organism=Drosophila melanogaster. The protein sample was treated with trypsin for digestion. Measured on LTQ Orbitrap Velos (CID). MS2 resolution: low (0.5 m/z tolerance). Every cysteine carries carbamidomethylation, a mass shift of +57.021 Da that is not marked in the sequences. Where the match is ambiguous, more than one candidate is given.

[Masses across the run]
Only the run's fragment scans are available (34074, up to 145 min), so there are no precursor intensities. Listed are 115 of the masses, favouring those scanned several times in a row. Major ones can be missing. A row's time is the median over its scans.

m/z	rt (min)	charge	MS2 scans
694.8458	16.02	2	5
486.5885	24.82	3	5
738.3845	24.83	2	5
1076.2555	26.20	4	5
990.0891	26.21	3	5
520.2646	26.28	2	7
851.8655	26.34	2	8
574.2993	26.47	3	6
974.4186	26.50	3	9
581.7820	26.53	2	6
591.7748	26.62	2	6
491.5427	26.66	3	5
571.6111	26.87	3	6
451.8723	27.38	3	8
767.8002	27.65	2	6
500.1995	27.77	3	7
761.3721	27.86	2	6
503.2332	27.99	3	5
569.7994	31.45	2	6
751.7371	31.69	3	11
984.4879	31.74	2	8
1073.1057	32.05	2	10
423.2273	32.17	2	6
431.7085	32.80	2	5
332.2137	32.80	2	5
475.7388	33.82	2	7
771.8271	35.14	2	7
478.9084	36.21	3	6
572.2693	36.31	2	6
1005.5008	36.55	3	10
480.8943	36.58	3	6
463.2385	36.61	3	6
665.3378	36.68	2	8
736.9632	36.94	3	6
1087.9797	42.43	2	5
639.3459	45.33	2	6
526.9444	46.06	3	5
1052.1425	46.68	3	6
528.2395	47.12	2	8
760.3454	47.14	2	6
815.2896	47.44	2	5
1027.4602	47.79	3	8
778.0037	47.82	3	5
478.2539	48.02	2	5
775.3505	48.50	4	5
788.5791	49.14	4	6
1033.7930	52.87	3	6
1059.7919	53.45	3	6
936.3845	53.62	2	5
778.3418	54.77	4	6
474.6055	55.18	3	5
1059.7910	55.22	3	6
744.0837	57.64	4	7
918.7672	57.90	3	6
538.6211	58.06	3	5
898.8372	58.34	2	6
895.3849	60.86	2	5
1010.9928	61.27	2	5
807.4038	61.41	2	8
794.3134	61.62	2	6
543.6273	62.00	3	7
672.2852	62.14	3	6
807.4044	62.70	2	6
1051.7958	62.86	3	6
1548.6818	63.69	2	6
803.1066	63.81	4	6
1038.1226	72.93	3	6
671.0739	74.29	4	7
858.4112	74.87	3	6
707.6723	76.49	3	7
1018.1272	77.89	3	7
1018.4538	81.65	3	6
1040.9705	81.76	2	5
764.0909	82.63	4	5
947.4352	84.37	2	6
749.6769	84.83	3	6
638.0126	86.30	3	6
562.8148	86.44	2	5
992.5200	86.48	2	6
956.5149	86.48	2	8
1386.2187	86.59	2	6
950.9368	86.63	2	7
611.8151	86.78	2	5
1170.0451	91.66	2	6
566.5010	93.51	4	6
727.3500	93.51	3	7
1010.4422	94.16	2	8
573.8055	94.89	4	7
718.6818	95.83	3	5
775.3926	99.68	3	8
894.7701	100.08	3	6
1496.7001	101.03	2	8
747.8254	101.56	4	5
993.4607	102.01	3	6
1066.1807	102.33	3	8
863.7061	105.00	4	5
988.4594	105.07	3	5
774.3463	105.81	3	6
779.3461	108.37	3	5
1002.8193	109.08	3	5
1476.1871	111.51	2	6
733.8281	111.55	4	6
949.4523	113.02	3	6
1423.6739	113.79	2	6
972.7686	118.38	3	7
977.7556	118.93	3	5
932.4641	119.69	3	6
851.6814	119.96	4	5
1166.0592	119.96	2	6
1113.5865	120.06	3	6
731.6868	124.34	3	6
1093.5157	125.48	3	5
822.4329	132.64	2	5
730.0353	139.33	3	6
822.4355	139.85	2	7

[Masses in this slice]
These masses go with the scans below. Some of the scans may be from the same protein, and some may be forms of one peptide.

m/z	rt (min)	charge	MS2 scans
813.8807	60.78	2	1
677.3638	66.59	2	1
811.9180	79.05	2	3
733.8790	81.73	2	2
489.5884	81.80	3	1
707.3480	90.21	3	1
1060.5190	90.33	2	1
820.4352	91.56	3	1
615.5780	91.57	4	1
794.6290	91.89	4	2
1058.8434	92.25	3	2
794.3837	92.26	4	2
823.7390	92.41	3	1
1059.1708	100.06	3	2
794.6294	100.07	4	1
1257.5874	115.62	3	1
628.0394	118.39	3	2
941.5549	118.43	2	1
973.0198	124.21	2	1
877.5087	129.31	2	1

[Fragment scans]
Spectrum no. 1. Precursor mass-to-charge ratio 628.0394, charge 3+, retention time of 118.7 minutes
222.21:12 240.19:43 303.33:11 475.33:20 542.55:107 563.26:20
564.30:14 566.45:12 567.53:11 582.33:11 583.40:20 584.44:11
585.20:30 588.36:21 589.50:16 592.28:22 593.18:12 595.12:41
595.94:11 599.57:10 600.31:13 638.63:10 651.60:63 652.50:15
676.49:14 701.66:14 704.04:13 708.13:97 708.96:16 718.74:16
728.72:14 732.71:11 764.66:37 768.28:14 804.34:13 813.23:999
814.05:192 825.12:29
Annotation:
y15++ 813.23
y15+++ or y10-H2O++ 542.55
y13++ 708.13
y12++ 651.60
b2-H2O 240.19
y11++ 595.12
y16+++ 585.20
y5 588.36
b5-H2O 563.26
y4 475.33
Candidates:
- EKPIIISSIAELLGDRK (99%)
From: Apolipophorins (apolpp, Q9V496)

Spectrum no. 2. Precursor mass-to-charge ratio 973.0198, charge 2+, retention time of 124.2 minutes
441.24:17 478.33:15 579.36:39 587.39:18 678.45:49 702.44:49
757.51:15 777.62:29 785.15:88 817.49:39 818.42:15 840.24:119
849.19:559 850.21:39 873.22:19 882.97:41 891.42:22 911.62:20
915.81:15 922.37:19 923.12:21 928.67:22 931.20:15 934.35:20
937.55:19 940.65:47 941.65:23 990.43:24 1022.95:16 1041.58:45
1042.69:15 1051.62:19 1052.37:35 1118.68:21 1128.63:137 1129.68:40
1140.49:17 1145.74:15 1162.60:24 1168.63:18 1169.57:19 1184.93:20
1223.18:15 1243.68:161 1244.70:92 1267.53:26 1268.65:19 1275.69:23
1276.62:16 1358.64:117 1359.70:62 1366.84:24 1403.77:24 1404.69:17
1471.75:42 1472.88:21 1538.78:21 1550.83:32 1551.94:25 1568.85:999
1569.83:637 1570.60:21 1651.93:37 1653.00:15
Annotation:
y14 1568.85
y14 isotope 1569.83
y15++ 849.19
y11 1243.68
y10 1128.63
y15-H2O++ 840.24
y12 1358.64
y11 isotope 1244.70
y14++ 785.15
y12 isotope 1359.70
b6 702.44
y6 678.45
y8 940.65
y9 1041.58
y13 1471.75
y10 isotope 1129.68
b7 817.49
y5 579.36
b15 1651.93
y14-H2O 1550.83
y7 777.62
b11 1267.53
y14-H2O isotope 1551.94
b12 1366.84
y8 isotope 941.65
b14 1538.78
y13 isotope 1472.88
b11 isotope 1268.65
b5 587.39
b10 1168.63
y4 478.33
y9 isotope 1042.69
b15 isotope 1653.00
b7 isotope 818.42
Candidates:
- TFKPLDDSTYVVTALFK (99%)
From: Apolipophorins (apolpp, Q9V496)

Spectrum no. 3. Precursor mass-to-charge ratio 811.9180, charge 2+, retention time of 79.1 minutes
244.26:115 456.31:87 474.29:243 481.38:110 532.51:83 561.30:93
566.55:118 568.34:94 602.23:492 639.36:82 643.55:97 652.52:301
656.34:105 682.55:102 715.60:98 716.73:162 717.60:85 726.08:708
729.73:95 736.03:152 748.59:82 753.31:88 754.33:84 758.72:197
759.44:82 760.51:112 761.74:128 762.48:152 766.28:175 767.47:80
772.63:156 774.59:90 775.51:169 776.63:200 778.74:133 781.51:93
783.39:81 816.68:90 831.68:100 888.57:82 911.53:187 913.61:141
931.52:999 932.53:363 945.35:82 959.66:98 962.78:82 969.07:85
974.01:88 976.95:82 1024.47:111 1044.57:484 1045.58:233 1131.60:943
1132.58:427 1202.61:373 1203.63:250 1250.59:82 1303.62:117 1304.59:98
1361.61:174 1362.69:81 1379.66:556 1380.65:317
Annotation:
y8 931.52
y10 1131.60
y13++ 726.08
b13 1379.66
y5 602.23
y9 1044.57
y10 isotope 1132.58
y11 1202.61
y8 isotope 932.53
b13 isotope 1380.65
y12++ 652.52
y11 isotope 1203.63
y4 474.29
y9 isotope 1045.58
b13-H2O 1361.61
y12 1303.62
y2 244.26
y12 isotope 1304.59
b6-H2O 561.30
b12 1250.59
b13-H2O isotope 1362.69
y14++ 783.39
Candidates:
- GDFTASIDTLKTEPK (99%)
From: Apolipophorins (apolpp, Q9V496)

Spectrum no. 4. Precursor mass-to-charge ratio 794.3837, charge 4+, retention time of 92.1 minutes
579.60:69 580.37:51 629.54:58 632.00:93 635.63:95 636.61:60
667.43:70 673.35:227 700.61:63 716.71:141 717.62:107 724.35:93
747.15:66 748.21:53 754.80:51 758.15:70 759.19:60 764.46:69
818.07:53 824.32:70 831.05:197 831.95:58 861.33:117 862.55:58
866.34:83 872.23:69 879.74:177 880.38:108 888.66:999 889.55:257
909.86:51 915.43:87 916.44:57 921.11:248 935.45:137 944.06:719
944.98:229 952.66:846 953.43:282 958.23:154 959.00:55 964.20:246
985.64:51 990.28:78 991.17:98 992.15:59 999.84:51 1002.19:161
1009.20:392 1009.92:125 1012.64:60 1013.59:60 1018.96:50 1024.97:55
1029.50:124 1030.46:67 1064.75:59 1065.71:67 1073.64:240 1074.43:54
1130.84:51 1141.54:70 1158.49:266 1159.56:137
Annotation:
y17++ 888.66
y18++ 952.66
y19++ 1009.20
b10 1158.49
y20++ 1073.64
y16++ 831.05
y14++ 716.71
b10 isotope 1159.56
b9 1029.50
y8 861.33
y12++ 632.00
b10-NH3 1141.54
b9 isotope 1030.46
y7 747.15
Candidates:
- NGNEYKPLIEIQDNNGISNSINGYHADGK (99%)
From: Apolipophorins (apolpp, Q9V496)

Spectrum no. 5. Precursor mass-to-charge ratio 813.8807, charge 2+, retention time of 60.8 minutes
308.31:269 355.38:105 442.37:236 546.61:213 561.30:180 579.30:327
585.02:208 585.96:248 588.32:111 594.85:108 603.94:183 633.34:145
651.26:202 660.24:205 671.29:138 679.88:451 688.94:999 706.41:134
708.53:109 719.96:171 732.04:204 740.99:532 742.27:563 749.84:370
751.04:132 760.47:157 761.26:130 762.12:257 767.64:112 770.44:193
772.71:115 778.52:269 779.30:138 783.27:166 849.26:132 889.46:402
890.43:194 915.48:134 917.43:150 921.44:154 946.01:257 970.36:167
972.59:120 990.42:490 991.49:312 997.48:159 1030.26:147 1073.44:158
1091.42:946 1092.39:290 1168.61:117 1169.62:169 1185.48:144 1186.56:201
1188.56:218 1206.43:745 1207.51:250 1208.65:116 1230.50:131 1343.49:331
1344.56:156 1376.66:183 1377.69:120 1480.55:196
Annotation:
y12++ 688.94
y9 1091.42
y10 1206.43
y6 742.27
b13++ 740.99
y8 990.42
y12-H2O++ 679.88
y7 889.46
b12 1343.49
y5 579.30
y8 isotope 991.49
y9 isotope 1092.39
b3 308.31
y10 isotope 1207.51
y4 442.37
y10-H2O 1188.56
y11++ 660.24
b13 1480.55
y7 isotope 890.43
y13++ 770.44
y10++ 603.94
y12 1376.66
y5-H2O 561.30
y9-H2O 1073.44
b12 isotope 1344.56
b9-H2O 1030.26
b10 1185.48
y12 isotope 1377.69
y3 355.38
Candidates:
- SYGLDTTFYHSAHK (99%)
From: Apolipophorins (apolpp, Q9V496)

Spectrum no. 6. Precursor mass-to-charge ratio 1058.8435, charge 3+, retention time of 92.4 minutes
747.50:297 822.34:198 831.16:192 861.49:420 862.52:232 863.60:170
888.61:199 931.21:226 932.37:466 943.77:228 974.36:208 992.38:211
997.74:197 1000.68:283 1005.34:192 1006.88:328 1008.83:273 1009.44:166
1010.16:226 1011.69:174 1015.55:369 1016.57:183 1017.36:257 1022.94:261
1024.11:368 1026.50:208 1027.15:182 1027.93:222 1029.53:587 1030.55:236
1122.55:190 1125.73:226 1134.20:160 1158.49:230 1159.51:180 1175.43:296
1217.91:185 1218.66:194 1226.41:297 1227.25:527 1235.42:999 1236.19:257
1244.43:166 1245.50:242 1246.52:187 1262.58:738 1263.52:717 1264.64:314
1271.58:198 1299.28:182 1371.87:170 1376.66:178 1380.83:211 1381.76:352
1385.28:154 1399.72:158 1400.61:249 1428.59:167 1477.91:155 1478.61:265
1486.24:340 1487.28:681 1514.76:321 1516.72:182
The same neutral mass as scan 4, at another charge and at about the same time. Recurring here: that scan's b9, y7, y8, y16++, y17++ and y19++.
Annotation:
y23++ 1235.42
y12 1262.58
y12 isotope 1263.52
b9 1029.53
y8 861.49
b12-H2O 1381.76
b27++ 1486.24
b13 or b28++ 1514.76
y7 747.50
y11 1175.43
b18++ 1000.68
y19++ 1008.83
b9 isotope 1030.55
y8 isotope 862.52
b10 or y11-NH3 1158.49
y25++ 1380.83
y9 974.36
y17++ 888.61
b11 1271.58
y16++ 831.16
y24++ 1299.28
b26++ 1428.59
b12 1399.72
Candidates:
- NGNEYKPLIEIQDNNGISNSINGYHADGK (99%)
From: Apolipophorins (apolpp, Q9V496)

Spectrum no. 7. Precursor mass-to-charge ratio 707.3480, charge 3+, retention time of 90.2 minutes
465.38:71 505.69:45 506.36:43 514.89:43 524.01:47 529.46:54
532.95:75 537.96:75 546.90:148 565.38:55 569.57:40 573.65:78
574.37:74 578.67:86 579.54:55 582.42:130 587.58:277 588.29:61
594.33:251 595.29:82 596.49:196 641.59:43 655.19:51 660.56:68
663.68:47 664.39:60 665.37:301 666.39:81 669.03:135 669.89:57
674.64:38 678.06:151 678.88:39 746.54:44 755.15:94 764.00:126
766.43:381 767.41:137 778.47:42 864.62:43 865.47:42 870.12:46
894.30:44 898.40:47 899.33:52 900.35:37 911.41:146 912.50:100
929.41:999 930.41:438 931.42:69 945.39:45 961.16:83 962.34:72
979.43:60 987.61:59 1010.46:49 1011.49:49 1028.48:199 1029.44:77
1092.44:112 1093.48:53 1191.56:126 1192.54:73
Annotation:
y8 929.41
y8 isotope 930.41
y7 766.43
y6 665.37
y5 594.33
y9 1028.48
b11++ 596.49
b12++ 678.06
b10++ 546.90
y8-H2O 911.41
y7 isotope 767.41
b12-H2O++ 669.03
b14++ 764.00
b11 1191.56
b10 1092.44
y8-H2O isotope 912.50
y5 isotope 595.29
y6 isotope 666.39
y9 isotope 1029.44
b11 isotope 1192.54
b9 979.43
b6 664.39
b18++ 987.61
b10 isotope 1093.48
y9++ 514.89
b7 778.47
Candidates:
- TKEFSANSNLVYTAFNGEK (99%)
From: Apolipophorins (apolpp, Q9V496)

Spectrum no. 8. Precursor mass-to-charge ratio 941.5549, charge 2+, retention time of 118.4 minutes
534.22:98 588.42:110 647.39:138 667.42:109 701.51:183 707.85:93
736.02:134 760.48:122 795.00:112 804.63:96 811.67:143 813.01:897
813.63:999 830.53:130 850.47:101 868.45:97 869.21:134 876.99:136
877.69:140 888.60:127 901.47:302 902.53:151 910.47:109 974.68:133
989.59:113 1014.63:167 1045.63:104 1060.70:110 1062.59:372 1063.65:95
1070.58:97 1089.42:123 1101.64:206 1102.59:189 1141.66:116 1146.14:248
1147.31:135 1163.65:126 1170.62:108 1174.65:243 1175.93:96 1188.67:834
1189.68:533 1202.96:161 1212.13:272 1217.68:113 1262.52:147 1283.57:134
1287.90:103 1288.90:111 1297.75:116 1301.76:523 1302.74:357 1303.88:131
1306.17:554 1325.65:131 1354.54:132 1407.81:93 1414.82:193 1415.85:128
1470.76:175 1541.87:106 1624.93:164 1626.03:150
Annotation:
y15++ 813.01
y11 1188.67
y11 isotope 1189.68
y12 1301.76
y12 isotope 1302.74
y8 901.47
y10 1101.64
y13 1414.82
y6 701.51
y9 1014.63
y15 1624.93
y8 isotope 902.53
y15 isotope 1626.03
y7 830.53
y13 isotope 1415.85
b11-H2O 1163.65
y5 588.42
y11-H2O 1170.62
b8-H2O 850.47
b8 868.45
b13 1407.81
Candidates:
- EKPIIISSIAELLGDRK (99%)
From: Apolipophorins (apolpp, Q9V496)

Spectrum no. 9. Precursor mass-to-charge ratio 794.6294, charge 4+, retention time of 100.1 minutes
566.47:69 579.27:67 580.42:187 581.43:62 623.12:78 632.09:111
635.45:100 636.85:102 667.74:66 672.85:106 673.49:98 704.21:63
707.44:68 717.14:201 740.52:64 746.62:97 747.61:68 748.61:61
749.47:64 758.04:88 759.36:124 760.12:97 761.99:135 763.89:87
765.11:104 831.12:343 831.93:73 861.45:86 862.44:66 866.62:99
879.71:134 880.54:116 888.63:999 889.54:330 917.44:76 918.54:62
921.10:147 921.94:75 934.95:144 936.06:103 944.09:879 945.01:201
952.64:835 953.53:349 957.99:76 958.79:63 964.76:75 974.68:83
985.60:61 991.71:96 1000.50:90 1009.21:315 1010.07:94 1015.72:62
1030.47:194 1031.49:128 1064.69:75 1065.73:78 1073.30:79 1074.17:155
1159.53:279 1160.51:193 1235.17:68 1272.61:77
Relative to scan 6, the neutral mass is about 0.98 Da heavier. Recurring here: scan 6's y8, y9, y16++, y17++ and y19++.
Annotation:
y17++ 888.63
y18++ 952.64
y16++ 831.12
y19++ 1009.21
b10 1159.53
y14++ 717.14
b9 1030.47
b10 isotope 1160.51
b10++ 580.42
y25+++ 921.10
b9 isotope 1031.49
y12++ 632.09
b11++ 636.85
y18+++ 635.45
y24+++ 866.62
y8 861.45
y9 974.68
b11 1272.61
b8 917.44
b6 707.44
b5 579.27
Candidates:
- N[Deamidated]GNEYKPLIEIQDNNGISNSINGYHADGK (80%)
- NGN[Deamidated]EYKPLIEIQDNNGISNSINGYHADGK (15%)
The peaks do not settle the modification site.
From: Apolipophorins (apolpp, Q9V496)

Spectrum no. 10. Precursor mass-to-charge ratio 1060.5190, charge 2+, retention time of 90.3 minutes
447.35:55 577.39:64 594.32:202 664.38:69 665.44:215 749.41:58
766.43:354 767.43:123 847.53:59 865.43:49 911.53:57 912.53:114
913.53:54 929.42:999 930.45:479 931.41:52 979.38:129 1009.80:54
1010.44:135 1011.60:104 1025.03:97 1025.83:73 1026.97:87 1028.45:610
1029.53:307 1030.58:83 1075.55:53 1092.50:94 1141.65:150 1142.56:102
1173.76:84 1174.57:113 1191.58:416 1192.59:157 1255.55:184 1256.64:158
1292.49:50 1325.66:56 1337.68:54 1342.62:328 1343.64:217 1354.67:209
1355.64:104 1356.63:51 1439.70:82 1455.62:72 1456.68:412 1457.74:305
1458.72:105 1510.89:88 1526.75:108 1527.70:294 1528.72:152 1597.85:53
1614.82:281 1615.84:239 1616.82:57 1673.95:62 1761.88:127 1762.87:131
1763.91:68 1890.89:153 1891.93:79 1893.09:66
Same neutral mass as scan 7, in a different charge state and at about the same time. The peaks in common include scan 7's b9, b10, b11, y5, y6, y7, y8 and y9.
Annotation:
y8 929.42
y9 1028.45
y8 isotope 930.45
b11 1191.58
y13 1456.68
y7 766.43
y12 1342.62
y9 isotope 1029.53
y13 isotope 1457.74
y14 1527.70
y15 1614.82
y15 isotope 1615.84
y12 isotope 1343.64
y6 665.44
b12 1354.67
y5 594.32
y11 1255.55
y11 isotope 1256.64
b11 isotope 1192.59
y17 1890.89
y14 isotope 1528.72
y10 1141.65
y9-H2O or y18++ 1010.44
y16 isotope 1762.87
b9 979.38
y16 1761.88
y7 isotope 767.43
b11-NH3 1174.57
b14 1526.75
b12 isotope 1355.64
y10 isotope 1142.56
b10 1092.50
y13-NH3 1439.70
y17 isotope 1891.93
b13 1455.62
b6 664.38
y5-NH3 577.39
b15 1673.95
b8-H2O 847.53
y7-NH3 749.41
y8-H2O 911.53
y12-NH3 1325.66
y4 447.35
b12-NH3 1337.68
b10-NH3 1075.55
y15-NH3 1597.85
b8 865.43
Candidates:
- TKEFSANSNLVYTAFNGEK (99%)
From: Apolipophorins (apolpp, Q9V496)

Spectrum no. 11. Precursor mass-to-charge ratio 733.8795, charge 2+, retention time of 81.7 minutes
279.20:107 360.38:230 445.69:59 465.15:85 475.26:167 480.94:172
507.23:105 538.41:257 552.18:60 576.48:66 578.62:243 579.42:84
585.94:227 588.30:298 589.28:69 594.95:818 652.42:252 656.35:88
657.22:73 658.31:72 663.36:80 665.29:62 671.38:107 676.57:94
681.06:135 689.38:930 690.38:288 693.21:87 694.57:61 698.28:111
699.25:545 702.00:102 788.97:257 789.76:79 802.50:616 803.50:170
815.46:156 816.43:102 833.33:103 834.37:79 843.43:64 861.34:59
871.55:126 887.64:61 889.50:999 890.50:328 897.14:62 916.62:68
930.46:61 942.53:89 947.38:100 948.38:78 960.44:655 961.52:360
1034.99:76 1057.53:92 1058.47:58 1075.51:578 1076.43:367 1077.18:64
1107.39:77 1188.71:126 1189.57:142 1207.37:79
Annotation:
y8 889.50
y6 689.38
y11++ 594.95
y9 960.44
y7 802.50
y10 1075.51
y10 isotope 1076.43
y9 isotope 961.52
y8 isotope 890.50
y5 588.30
y6 isotope 690.38
y10++ 538.41
y12++ 652.42
y3 360.38
y9++ 480.94
y7 isotope 803.50
y4 475.26
y11 1188.71
y8-H2O 871.55
y6-H2O 671.38
b2 279.20
b4 507.23
y10-H2O 1057.53
y9-H2O 942.53
b10 1107.39
y5 isotope 589.28
b6 665.29
b8-H2O 861.34
Candidates:
- YDIDASLTLDGKR (99%)
From: Apolipophorins (apolpp, Q9V496)

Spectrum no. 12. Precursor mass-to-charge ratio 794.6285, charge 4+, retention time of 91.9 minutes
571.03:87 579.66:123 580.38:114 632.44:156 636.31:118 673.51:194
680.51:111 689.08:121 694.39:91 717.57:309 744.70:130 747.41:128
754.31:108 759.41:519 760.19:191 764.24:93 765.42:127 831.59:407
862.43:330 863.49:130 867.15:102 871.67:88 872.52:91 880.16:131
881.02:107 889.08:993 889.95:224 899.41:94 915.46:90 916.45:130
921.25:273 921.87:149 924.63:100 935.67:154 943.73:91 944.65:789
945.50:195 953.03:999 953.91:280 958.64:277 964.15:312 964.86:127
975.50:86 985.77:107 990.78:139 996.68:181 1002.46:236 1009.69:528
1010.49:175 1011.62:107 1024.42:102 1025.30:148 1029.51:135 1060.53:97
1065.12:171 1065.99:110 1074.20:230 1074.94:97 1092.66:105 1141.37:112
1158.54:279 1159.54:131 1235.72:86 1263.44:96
Relative to scan 6, the neutral mass is about 0.98 Da heavier. Recurring here: that scan's b9, y7, y16++, y17++ and y23++.
Annotation:
y18++ 953.03
y17++ 889.08
y19++ 1009.69
y16++ 831.59
y8 862.43
y26+++ 964.15
y14++ 717.57
b10 or y11-H2O 1158.54
y20++ 1074.20
b9 1029.51
y8 isotope 863.49
b8 916.45
y7 747.41
y12 1263.44
b8-NH3 899.41
y9 975.50
y23++ 1235.72
Candidates:
- NGNEYKPLIEIQDNNGISNSIN[Deamidated]GYHADGK (95%)
From: Apolipophorins (apolpp, Q9V496)

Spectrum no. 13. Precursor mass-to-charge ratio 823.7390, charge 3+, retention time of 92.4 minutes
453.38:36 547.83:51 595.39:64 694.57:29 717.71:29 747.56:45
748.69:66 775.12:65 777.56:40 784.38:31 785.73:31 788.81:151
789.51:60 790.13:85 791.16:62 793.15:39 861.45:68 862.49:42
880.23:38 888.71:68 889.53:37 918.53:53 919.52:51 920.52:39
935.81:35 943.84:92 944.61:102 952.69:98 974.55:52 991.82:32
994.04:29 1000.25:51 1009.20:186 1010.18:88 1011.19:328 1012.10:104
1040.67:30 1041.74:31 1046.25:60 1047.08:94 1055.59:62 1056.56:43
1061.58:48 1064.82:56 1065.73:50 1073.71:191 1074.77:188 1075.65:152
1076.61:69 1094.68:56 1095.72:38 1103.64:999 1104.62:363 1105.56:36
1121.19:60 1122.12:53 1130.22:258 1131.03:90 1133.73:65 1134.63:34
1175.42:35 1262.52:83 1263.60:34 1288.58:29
Compared with scan 4, the neutral mass is about 705.31 Da lighter. Shared peaks include that scan's y8, y18++, y19++ and y20++.
Annotation:
y21++ 1130.22
y20++ 1073.71
y19++ 1009.20
y18++ 952.69
y18-H2O++ or y18-NH3++ 943.84
y12 1262.52
y8 861.45
b21++ 1133.73
b10 1094.68
y9 974.55
y10 1061.58
y8 isotope 862.49
b10 isotope 1095.72
y11 1175.42
y12 isotope 1263.60
b19++ 1040.67
b6 694.57
Candidates:
- PLIEIQDNNGISNSINGYHADGK (99%)
From: Apolipophorins (apolpp, Q9V496)

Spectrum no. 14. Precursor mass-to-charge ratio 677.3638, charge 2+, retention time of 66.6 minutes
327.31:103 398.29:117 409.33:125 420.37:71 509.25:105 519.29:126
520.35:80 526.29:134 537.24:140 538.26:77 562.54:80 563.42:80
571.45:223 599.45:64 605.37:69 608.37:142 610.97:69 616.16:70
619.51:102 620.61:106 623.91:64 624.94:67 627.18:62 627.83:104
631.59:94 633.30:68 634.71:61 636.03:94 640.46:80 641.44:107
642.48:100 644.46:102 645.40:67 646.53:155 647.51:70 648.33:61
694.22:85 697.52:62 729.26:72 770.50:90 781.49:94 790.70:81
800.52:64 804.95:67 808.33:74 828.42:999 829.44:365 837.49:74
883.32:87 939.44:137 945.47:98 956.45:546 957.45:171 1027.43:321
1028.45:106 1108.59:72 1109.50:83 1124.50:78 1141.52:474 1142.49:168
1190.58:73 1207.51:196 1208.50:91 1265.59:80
Annotation:
y7 828.42
y8 956.45
y10 1141.52
y7 isotope 829.44
y9 1027.43
y10++ 571.45
b11 1207.51
y8 isotope 957.45
y10 isotope 1142.49
y5 608.37
y4 537.24
y8-NH3 939.44
b5 526.29
y4-H2O 519.29
y3 409.33
b4 398.29
y9 isotope 1028.45
b5-NH3 509.25
y11++ 627.83
b3 327.31
b9 945.47
b11 isotope 1208.50
y10-NH3 1124.50
b11-NH3 1190.58
b10 1108.59
b7-NH3 729.26
b8-NH3 800.52
Candidates:
- VLNAQYGAQYVK (99%)
From: Apolipophorins (apolpp, Q9V496)

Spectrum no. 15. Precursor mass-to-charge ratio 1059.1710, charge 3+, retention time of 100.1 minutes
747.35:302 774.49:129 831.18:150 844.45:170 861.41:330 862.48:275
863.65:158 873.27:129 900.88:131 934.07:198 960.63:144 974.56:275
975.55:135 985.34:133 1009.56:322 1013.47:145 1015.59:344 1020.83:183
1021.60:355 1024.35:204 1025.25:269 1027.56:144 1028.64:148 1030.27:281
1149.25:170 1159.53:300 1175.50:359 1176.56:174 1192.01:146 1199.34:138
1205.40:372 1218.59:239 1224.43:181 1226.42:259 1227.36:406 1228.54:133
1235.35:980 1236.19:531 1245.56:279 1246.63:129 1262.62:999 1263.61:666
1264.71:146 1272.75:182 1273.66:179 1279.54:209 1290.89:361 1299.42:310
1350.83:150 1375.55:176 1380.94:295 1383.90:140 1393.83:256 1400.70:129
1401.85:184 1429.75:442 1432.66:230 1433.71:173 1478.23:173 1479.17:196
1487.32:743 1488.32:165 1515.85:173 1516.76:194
Same neutral mass as scan 12, at another charge, but 8 min later. A modification may sit on another residue here, which would move the fragments between the two sites. Recurring here: that scan's y7, y16++ and y23++.
Annotation:
y12 1262.62
y23++ 1235.35
y12 isotope 1263.61
y11 1175.50
y8 861.41
y24++ 1299.42
y7 747.35
b10 1159.53
y25++ 1380.94
y12-NH3 1245.56
y9 974.56
b25++ 1393.83
y14 1432.66
b11 1272.75
b11 isotope 1273.66
y13 1375.55
y11 isotope 1176.56
y14 isotope 1433.71
b21-H2O++ 1149.25
y16++ 831.18
b9-NH3 1013.47
y9 isotope 975.55
b16++ 900.88
y12-NH3 isotope 1246.63
b12 1400.70
Candidates:
- N[Deamidated]GNEYKPLIEIQDNNGISNSINGYHADGK (50%)
- NGN[Deamidated]EYKPLIEIQDNNGISNSINGYHADGK (15%)
- NGNEYKPLIEIQDNN[Deamidated]GISNSINGYHADGK (5%)
- NGNEYKPLIEIQDNNGISNSIN[Deamidated]GYHADGK (5%)
The peaks do not settle the modification site.
From: Apolipophorins (apolpp, Q9V496), if the peptide is right

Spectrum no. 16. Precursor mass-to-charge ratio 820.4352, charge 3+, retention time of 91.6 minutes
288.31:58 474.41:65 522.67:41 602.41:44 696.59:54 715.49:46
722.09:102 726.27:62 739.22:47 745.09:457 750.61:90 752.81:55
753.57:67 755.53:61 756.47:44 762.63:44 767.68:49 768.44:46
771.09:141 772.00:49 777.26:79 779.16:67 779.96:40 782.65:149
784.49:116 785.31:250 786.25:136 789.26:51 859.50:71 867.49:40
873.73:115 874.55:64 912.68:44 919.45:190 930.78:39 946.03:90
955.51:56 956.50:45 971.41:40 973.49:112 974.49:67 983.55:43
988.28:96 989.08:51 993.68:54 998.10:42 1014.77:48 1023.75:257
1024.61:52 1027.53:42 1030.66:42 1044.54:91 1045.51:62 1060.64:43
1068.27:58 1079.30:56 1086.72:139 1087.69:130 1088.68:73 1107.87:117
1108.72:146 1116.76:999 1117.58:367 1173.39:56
Annotation:
y21++ 1116.76
y21+++ 745.09
y19++ 1023.75
y7-NH3 785.31
y22+++ 782.65
b21++ 1086.72
y7-NH3 isotope 786.25
y7-H2O 784.49
y16++ 873.73
y9 973.49
y18++ 988.28
y10 1044.54
y8 859.50
y9 isotope 974.49
y4 474.41
y10 isotope 1045.51
y2 288.31
b19++ 993.68
y6 715.49
y5 602.41
y10-NH3 1027.53
Candidates:
- NIGEANDKIIAFEANGSLKGELR (99%)
From: Apolipophorins (apolpp, Q9V496)

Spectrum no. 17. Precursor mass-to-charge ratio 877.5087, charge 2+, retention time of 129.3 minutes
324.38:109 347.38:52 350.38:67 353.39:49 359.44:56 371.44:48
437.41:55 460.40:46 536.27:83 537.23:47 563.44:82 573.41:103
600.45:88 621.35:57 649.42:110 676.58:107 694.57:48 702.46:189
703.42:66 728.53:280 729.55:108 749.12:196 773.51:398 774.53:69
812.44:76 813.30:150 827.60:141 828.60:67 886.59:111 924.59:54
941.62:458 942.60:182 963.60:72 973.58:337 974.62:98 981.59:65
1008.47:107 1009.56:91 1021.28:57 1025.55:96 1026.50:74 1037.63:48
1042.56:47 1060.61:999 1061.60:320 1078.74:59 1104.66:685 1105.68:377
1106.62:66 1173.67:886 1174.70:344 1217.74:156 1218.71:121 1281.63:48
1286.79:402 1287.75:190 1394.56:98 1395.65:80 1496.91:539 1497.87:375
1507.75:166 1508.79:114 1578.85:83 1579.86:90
Against scan 8, this peptide measures about 128.09 Da lighter. Moved by the same mass: scan 8's y5 to 460.40 (y4 here), y6 to 573.41 (y5 here), y7 to 702.46 (y6 here), y8 to 773.51 (y7 here), y9 to 886.59 (y8 here).
Annotation:
y10 1060.61
y11 1173.67
y14 1496.91
y12 1286.79
y7 773.51
y14 isotope 1497.87
y11 isotope 1174.70
y9 973.58
y10 isotope 1061.60
y14++ 749.12
y12 isotope 1287.75
y6 702.46
y15++ 813.30
y8 886.59
b6-H2O 676.58
y5 573.41
y9 isotope 974.62
b15 1579.86
b5-H2O 563.44
b9-H2O 963.60
y7 isotope 774.53
y6 isotope 703.42
b9 981.59
y3 347.38
b6 694.57
y10-H2O 1042.56
y4 460.40
Candidates:
- EKPIIISSIAELLGDR (99%)
From: Apolipophorins (apolpp, Q9V496)

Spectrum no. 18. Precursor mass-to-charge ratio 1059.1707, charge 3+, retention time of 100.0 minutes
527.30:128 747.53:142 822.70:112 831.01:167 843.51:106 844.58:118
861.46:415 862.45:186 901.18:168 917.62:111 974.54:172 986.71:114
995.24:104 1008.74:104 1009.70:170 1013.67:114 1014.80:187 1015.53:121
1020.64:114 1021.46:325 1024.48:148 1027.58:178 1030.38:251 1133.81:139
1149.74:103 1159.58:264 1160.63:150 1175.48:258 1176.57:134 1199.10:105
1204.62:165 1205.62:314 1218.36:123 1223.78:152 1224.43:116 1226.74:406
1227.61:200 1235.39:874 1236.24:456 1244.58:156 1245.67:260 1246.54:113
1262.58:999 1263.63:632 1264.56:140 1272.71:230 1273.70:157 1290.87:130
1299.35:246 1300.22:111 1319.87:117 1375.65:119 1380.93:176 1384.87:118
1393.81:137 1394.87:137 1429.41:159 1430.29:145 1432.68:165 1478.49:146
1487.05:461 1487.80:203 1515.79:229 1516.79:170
Against scan 6, the neutral mass is about 0.98 Da heavier. The peaks in common include that scan's y8, y9, y11, y12, y16++, y23++, y24++ and y25++.
Annotation:
y12 1262.58
y23++ 1235.39
y12 isotope 1263.63
b27++ 1487.05
y8 861.46
b10 1159.58
y11 1175.48
y24++ 1299.35
b11 1272.71
b13 1515.79
a13 1487.80
y8 isotope 862.45
y25++ 1380.93
y9 974.54
b13 isotope 1516.79
b16++ 901.18
y16++ 831.01
y14 1432.68
b26++ 1429.41
b11 isotope 1273.70
y12-H2O 1244.58
b10 isotope 1160.63
y7 747.53
b25++ 1393.81
y11 isotope 1176.57
y5 527.30
y13 1375.65
b25-H2O++ 1384.87
Candidates:
- N[Deamidated]GNEYKPLIEIQDNNGISNSINGYHADGK (70%)
- NGN[Deamidated]EYKPLIEIQDNNGISNSINGYHADGK (15%)
The peaks do not settle the modification site.
From: Apolipophorins (apolpp, Q9V496)

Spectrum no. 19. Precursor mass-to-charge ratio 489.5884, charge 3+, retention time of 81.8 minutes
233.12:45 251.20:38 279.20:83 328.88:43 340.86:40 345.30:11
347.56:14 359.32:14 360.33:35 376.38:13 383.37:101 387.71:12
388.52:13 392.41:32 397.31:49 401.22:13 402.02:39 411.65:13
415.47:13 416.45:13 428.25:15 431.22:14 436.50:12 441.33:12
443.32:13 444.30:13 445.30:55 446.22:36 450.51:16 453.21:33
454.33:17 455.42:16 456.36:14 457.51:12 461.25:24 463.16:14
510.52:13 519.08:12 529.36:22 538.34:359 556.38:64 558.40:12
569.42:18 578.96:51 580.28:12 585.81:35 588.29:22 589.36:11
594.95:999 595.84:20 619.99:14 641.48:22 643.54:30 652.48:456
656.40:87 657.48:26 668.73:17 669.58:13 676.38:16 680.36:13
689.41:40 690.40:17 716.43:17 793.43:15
The same neutral mass as scan 11, in a different charge state and at about the same time. The peaks in common include that scan's b2, y3, y5, y6, y10++, y11++ and y12++.
Annotation:
y11++ 594.95
y12++ 652.48
y10++ 538.34
b2 279.20
y8++ 445.30
y6 689.41
y7++ 402.02
a2 251.20
y3 360.33
b3 392.41
y5 588.29
y6 isotope 690.40
y5 isotope 589.36
Candidates:
- YDIDASLTLDGKR (99%)
From: Apolipophorins (apolpp, Q9V496)

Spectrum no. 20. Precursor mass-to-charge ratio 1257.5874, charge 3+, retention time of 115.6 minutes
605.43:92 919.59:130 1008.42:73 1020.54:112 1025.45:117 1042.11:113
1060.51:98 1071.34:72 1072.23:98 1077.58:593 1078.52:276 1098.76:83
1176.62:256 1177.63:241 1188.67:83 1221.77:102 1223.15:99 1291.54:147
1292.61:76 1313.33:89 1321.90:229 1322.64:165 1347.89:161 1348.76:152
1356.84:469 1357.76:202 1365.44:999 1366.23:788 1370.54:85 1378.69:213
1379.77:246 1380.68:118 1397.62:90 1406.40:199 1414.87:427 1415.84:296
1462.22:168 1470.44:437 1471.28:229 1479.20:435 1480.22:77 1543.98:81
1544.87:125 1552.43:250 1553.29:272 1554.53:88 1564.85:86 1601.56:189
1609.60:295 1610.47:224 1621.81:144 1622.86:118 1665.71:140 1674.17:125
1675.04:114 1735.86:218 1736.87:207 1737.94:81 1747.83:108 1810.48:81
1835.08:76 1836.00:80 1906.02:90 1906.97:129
Annotation:
y26++ 1365.44
y10 1077.58
y28++ 1479.20
y27++ 1414.87
y30++ 1609.60
y10 isotope 1078.52
y11 1176.62
y29++ 1552.43
y25++ 1321.90
y16 1735.86
y13 1378.69
y16 isotope 1736.87
b24++ 1347.89
y12 1291.54
y15 1621.81
y8 919.59
y18 isotope 1906.97
y31++ 1674.17
y15 isotope 1622.86
b8-NH3 1025.45
y9 1020.54
y10-NH3 1060.51
y5 605.43
y18 1906.02
y14 1564.85
y17 isotope 1836.00
y17 1835.08
y12 isotope 1292.61
y20++ 1071.34
Candidates:
- YNFENFQVSNSNNAHVAVNGWSDVGTNSLTSELR (99%)
From: Apolipophorins (apolpp, Q9V496)

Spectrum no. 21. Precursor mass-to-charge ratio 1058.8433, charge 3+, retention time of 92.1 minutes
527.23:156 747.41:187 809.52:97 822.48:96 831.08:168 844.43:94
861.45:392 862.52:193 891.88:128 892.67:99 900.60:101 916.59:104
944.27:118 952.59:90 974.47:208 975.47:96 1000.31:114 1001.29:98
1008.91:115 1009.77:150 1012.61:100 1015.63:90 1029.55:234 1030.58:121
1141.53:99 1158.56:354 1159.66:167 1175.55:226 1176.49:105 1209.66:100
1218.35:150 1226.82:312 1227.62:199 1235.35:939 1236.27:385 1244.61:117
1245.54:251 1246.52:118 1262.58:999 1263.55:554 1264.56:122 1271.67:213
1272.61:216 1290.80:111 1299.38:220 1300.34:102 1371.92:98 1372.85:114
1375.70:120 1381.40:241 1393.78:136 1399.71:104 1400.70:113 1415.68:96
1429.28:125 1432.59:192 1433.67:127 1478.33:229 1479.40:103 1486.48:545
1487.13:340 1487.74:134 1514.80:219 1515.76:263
The same precursor as scan 6 and at about the same time. The peaks in common include that scan's y8, y9, y11, y12, y16++, y19++, y23++ and y24++.
Annotation:
y12 1262.58
y23++ 1235.35
y12 isotope 1263.55
b27++ 1486.48
y8 861.45
b10 1158.56
y12-NH3 1245.54
b9 1029.55
y11 1175.55
y24++ 1299.38
b13 1514.80
b11 1271.67
y9 974.47
y8 isotope 862.52
y7 747.41
y16++ 831.08
b10 isotope 1159.66
y5 527.23
b9 isotope 1030.58
y13 1375.70
y12-NH3 isotope 1246.52
y12-H2O 1244.61
y19++ 1008.91
b12 isotope 1400.70
y11 isotope 1176.49
b12 1399.71
b8 916.59
b16++ 900.60
b10-NH3 1141.53
y9 isotope 975.47
y14-NH3 1415.68
y18++ 952.59
Candidates:
- NGNEYKPLIEIQDNNGISNSINGYHADGK (99%)
From: Apolipophorins (apolpp, Q9V496)

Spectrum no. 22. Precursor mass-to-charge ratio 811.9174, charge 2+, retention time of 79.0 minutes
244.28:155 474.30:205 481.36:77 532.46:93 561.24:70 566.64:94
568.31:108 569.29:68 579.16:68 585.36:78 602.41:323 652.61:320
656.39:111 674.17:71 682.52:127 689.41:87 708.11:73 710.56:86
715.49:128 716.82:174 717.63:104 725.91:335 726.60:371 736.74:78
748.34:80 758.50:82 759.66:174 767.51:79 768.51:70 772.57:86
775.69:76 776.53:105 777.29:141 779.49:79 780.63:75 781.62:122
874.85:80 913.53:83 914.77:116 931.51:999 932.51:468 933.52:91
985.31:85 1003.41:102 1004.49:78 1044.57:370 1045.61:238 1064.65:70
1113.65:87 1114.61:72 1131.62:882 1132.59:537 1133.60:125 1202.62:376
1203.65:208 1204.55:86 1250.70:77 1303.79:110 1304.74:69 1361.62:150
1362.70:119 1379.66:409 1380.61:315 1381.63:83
The same precursor as scan 3 and at about the same time. The peaks in common include scan 3's y5, y8, y9, y10, y11, y12, y12++ and y13++.
Annotation:
y8 931.51
y10 1131.62
y10 isotope 1132.59
y8 isotope 932.51
b13 1379.66
y11 1202.62
y9 1044.57
y13++ 725.91
y5 602.41
y12++ 652.61
b13 isotope 1380.61
y9 isotope 1045.61
y11 isotope 1203.65
y4 474.30
y2 244.28
b13-H2O 1361.62
y6 715.49
b13-H2O isotope 1362.70
y12 1303.79
b10-H2O 1003.41
y10-H2O 1113.65
y8-H2O 913.53
y5-NH3 585.36
b12 1250.70
b7-H2O 674.17
b6-H2O 561.24
y12 isotope 1304.74
b6 579.16
Candidates:
- GDFTASIDTLKTEPK (99%)
From: Apolipophorins (apolpp, Q9V496)

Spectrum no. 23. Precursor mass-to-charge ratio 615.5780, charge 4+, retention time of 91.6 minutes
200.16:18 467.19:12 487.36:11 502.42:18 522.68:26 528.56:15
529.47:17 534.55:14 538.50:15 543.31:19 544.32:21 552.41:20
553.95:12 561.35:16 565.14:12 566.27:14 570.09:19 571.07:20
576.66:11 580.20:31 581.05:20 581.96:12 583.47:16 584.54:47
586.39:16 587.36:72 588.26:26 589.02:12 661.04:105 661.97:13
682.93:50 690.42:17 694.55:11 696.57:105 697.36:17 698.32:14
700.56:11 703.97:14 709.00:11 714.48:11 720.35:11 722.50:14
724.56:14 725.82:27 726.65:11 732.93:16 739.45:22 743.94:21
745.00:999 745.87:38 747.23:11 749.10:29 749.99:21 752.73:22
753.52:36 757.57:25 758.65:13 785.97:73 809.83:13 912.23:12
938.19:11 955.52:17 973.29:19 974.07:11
Annotation:
y21+++ 745.00
y12++ 661.04
y13++ 696.57
y11++ 587.36
y19+++ 682.93
y20+++ 725.82
Candidates:
- NIGEANDKIIAFEANGSLKGELR (99%)
From: Apolipophorins (apolpp, Q9V496)

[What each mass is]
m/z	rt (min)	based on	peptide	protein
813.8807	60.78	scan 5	SYGLDTTFYHSAHK	apolpp
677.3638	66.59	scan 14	VLNAQYGAQYVK	apolpp
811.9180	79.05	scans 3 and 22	GDFTASIDTLKTEPK	apolpp
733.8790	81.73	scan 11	YDIDASLTLDGKR	apolpp
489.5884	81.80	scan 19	YDIDASLTLDGKR	apolpp
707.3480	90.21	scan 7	TKEFSANSNLVYTAFNGEK	apolpp
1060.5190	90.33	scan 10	TKEFSANSNLVYTAFNGEK	apolpp
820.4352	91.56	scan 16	NIGEANDKIIAFEANGSLKGELR	apolpp
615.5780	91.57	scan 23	NIGEANDKIIAFEANGSLKGELR	apolpp
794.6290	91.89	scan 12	NGNEYKPLIEIQDNNGISNSIN[Deamidated]GYHADGK	apolpp
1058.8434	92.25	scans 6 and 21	NGNEYKPLIEIQDNNGISNSINGYHADGK	apolpp
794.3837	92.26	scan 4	NGNEYKPLIEIQDNNGISNSINGYHADGK	apolpp
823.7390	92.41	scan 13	PLIEIQDNNGISNSINGYHADGK	apolpp
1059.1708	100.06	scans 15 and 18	N[Deamidated]GNEYKPLIEIQDNNGISNSINGYHADGK (site uncertain)	apolpp
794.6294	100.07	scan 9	N[Deamidated]GNEYKPLIEIQDNNGISNSINGYHADGK (site uncertain)	apolpp
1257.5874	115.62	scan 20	YNFENFQVSNSNNAHVAVNGWSDVGTNSLTSELR	apolpp
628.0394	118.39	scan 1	EKPIIISSIAELLGDRK	apolpp
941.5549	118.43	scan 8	EKPIIISSIAELLGDRK	apolpp
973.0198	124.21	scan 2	TFKPLDDSTYVVTALFK	apolpp
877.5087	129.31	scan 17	EKPIIISSIAELLGDR	apolpp

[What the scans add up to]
- Scans 1, 2, 3, 4, 5, 6, 7, 8, 9, 10, 11, 12, 13, 14, 16, 17, 18, 19, 20, 21, 22 and 23: 12 peptides of Apolipophorins (apolpp, Q9V496). These scans cover residues 1085-1113, 1126-1159, 1439-1453, 1469-1481, 1500-1522, 1592-1610, 1791-1802, 1836-1852, 1857-1870 and 1882-1898 of its 3351 residues. Scan 15 may belong here too.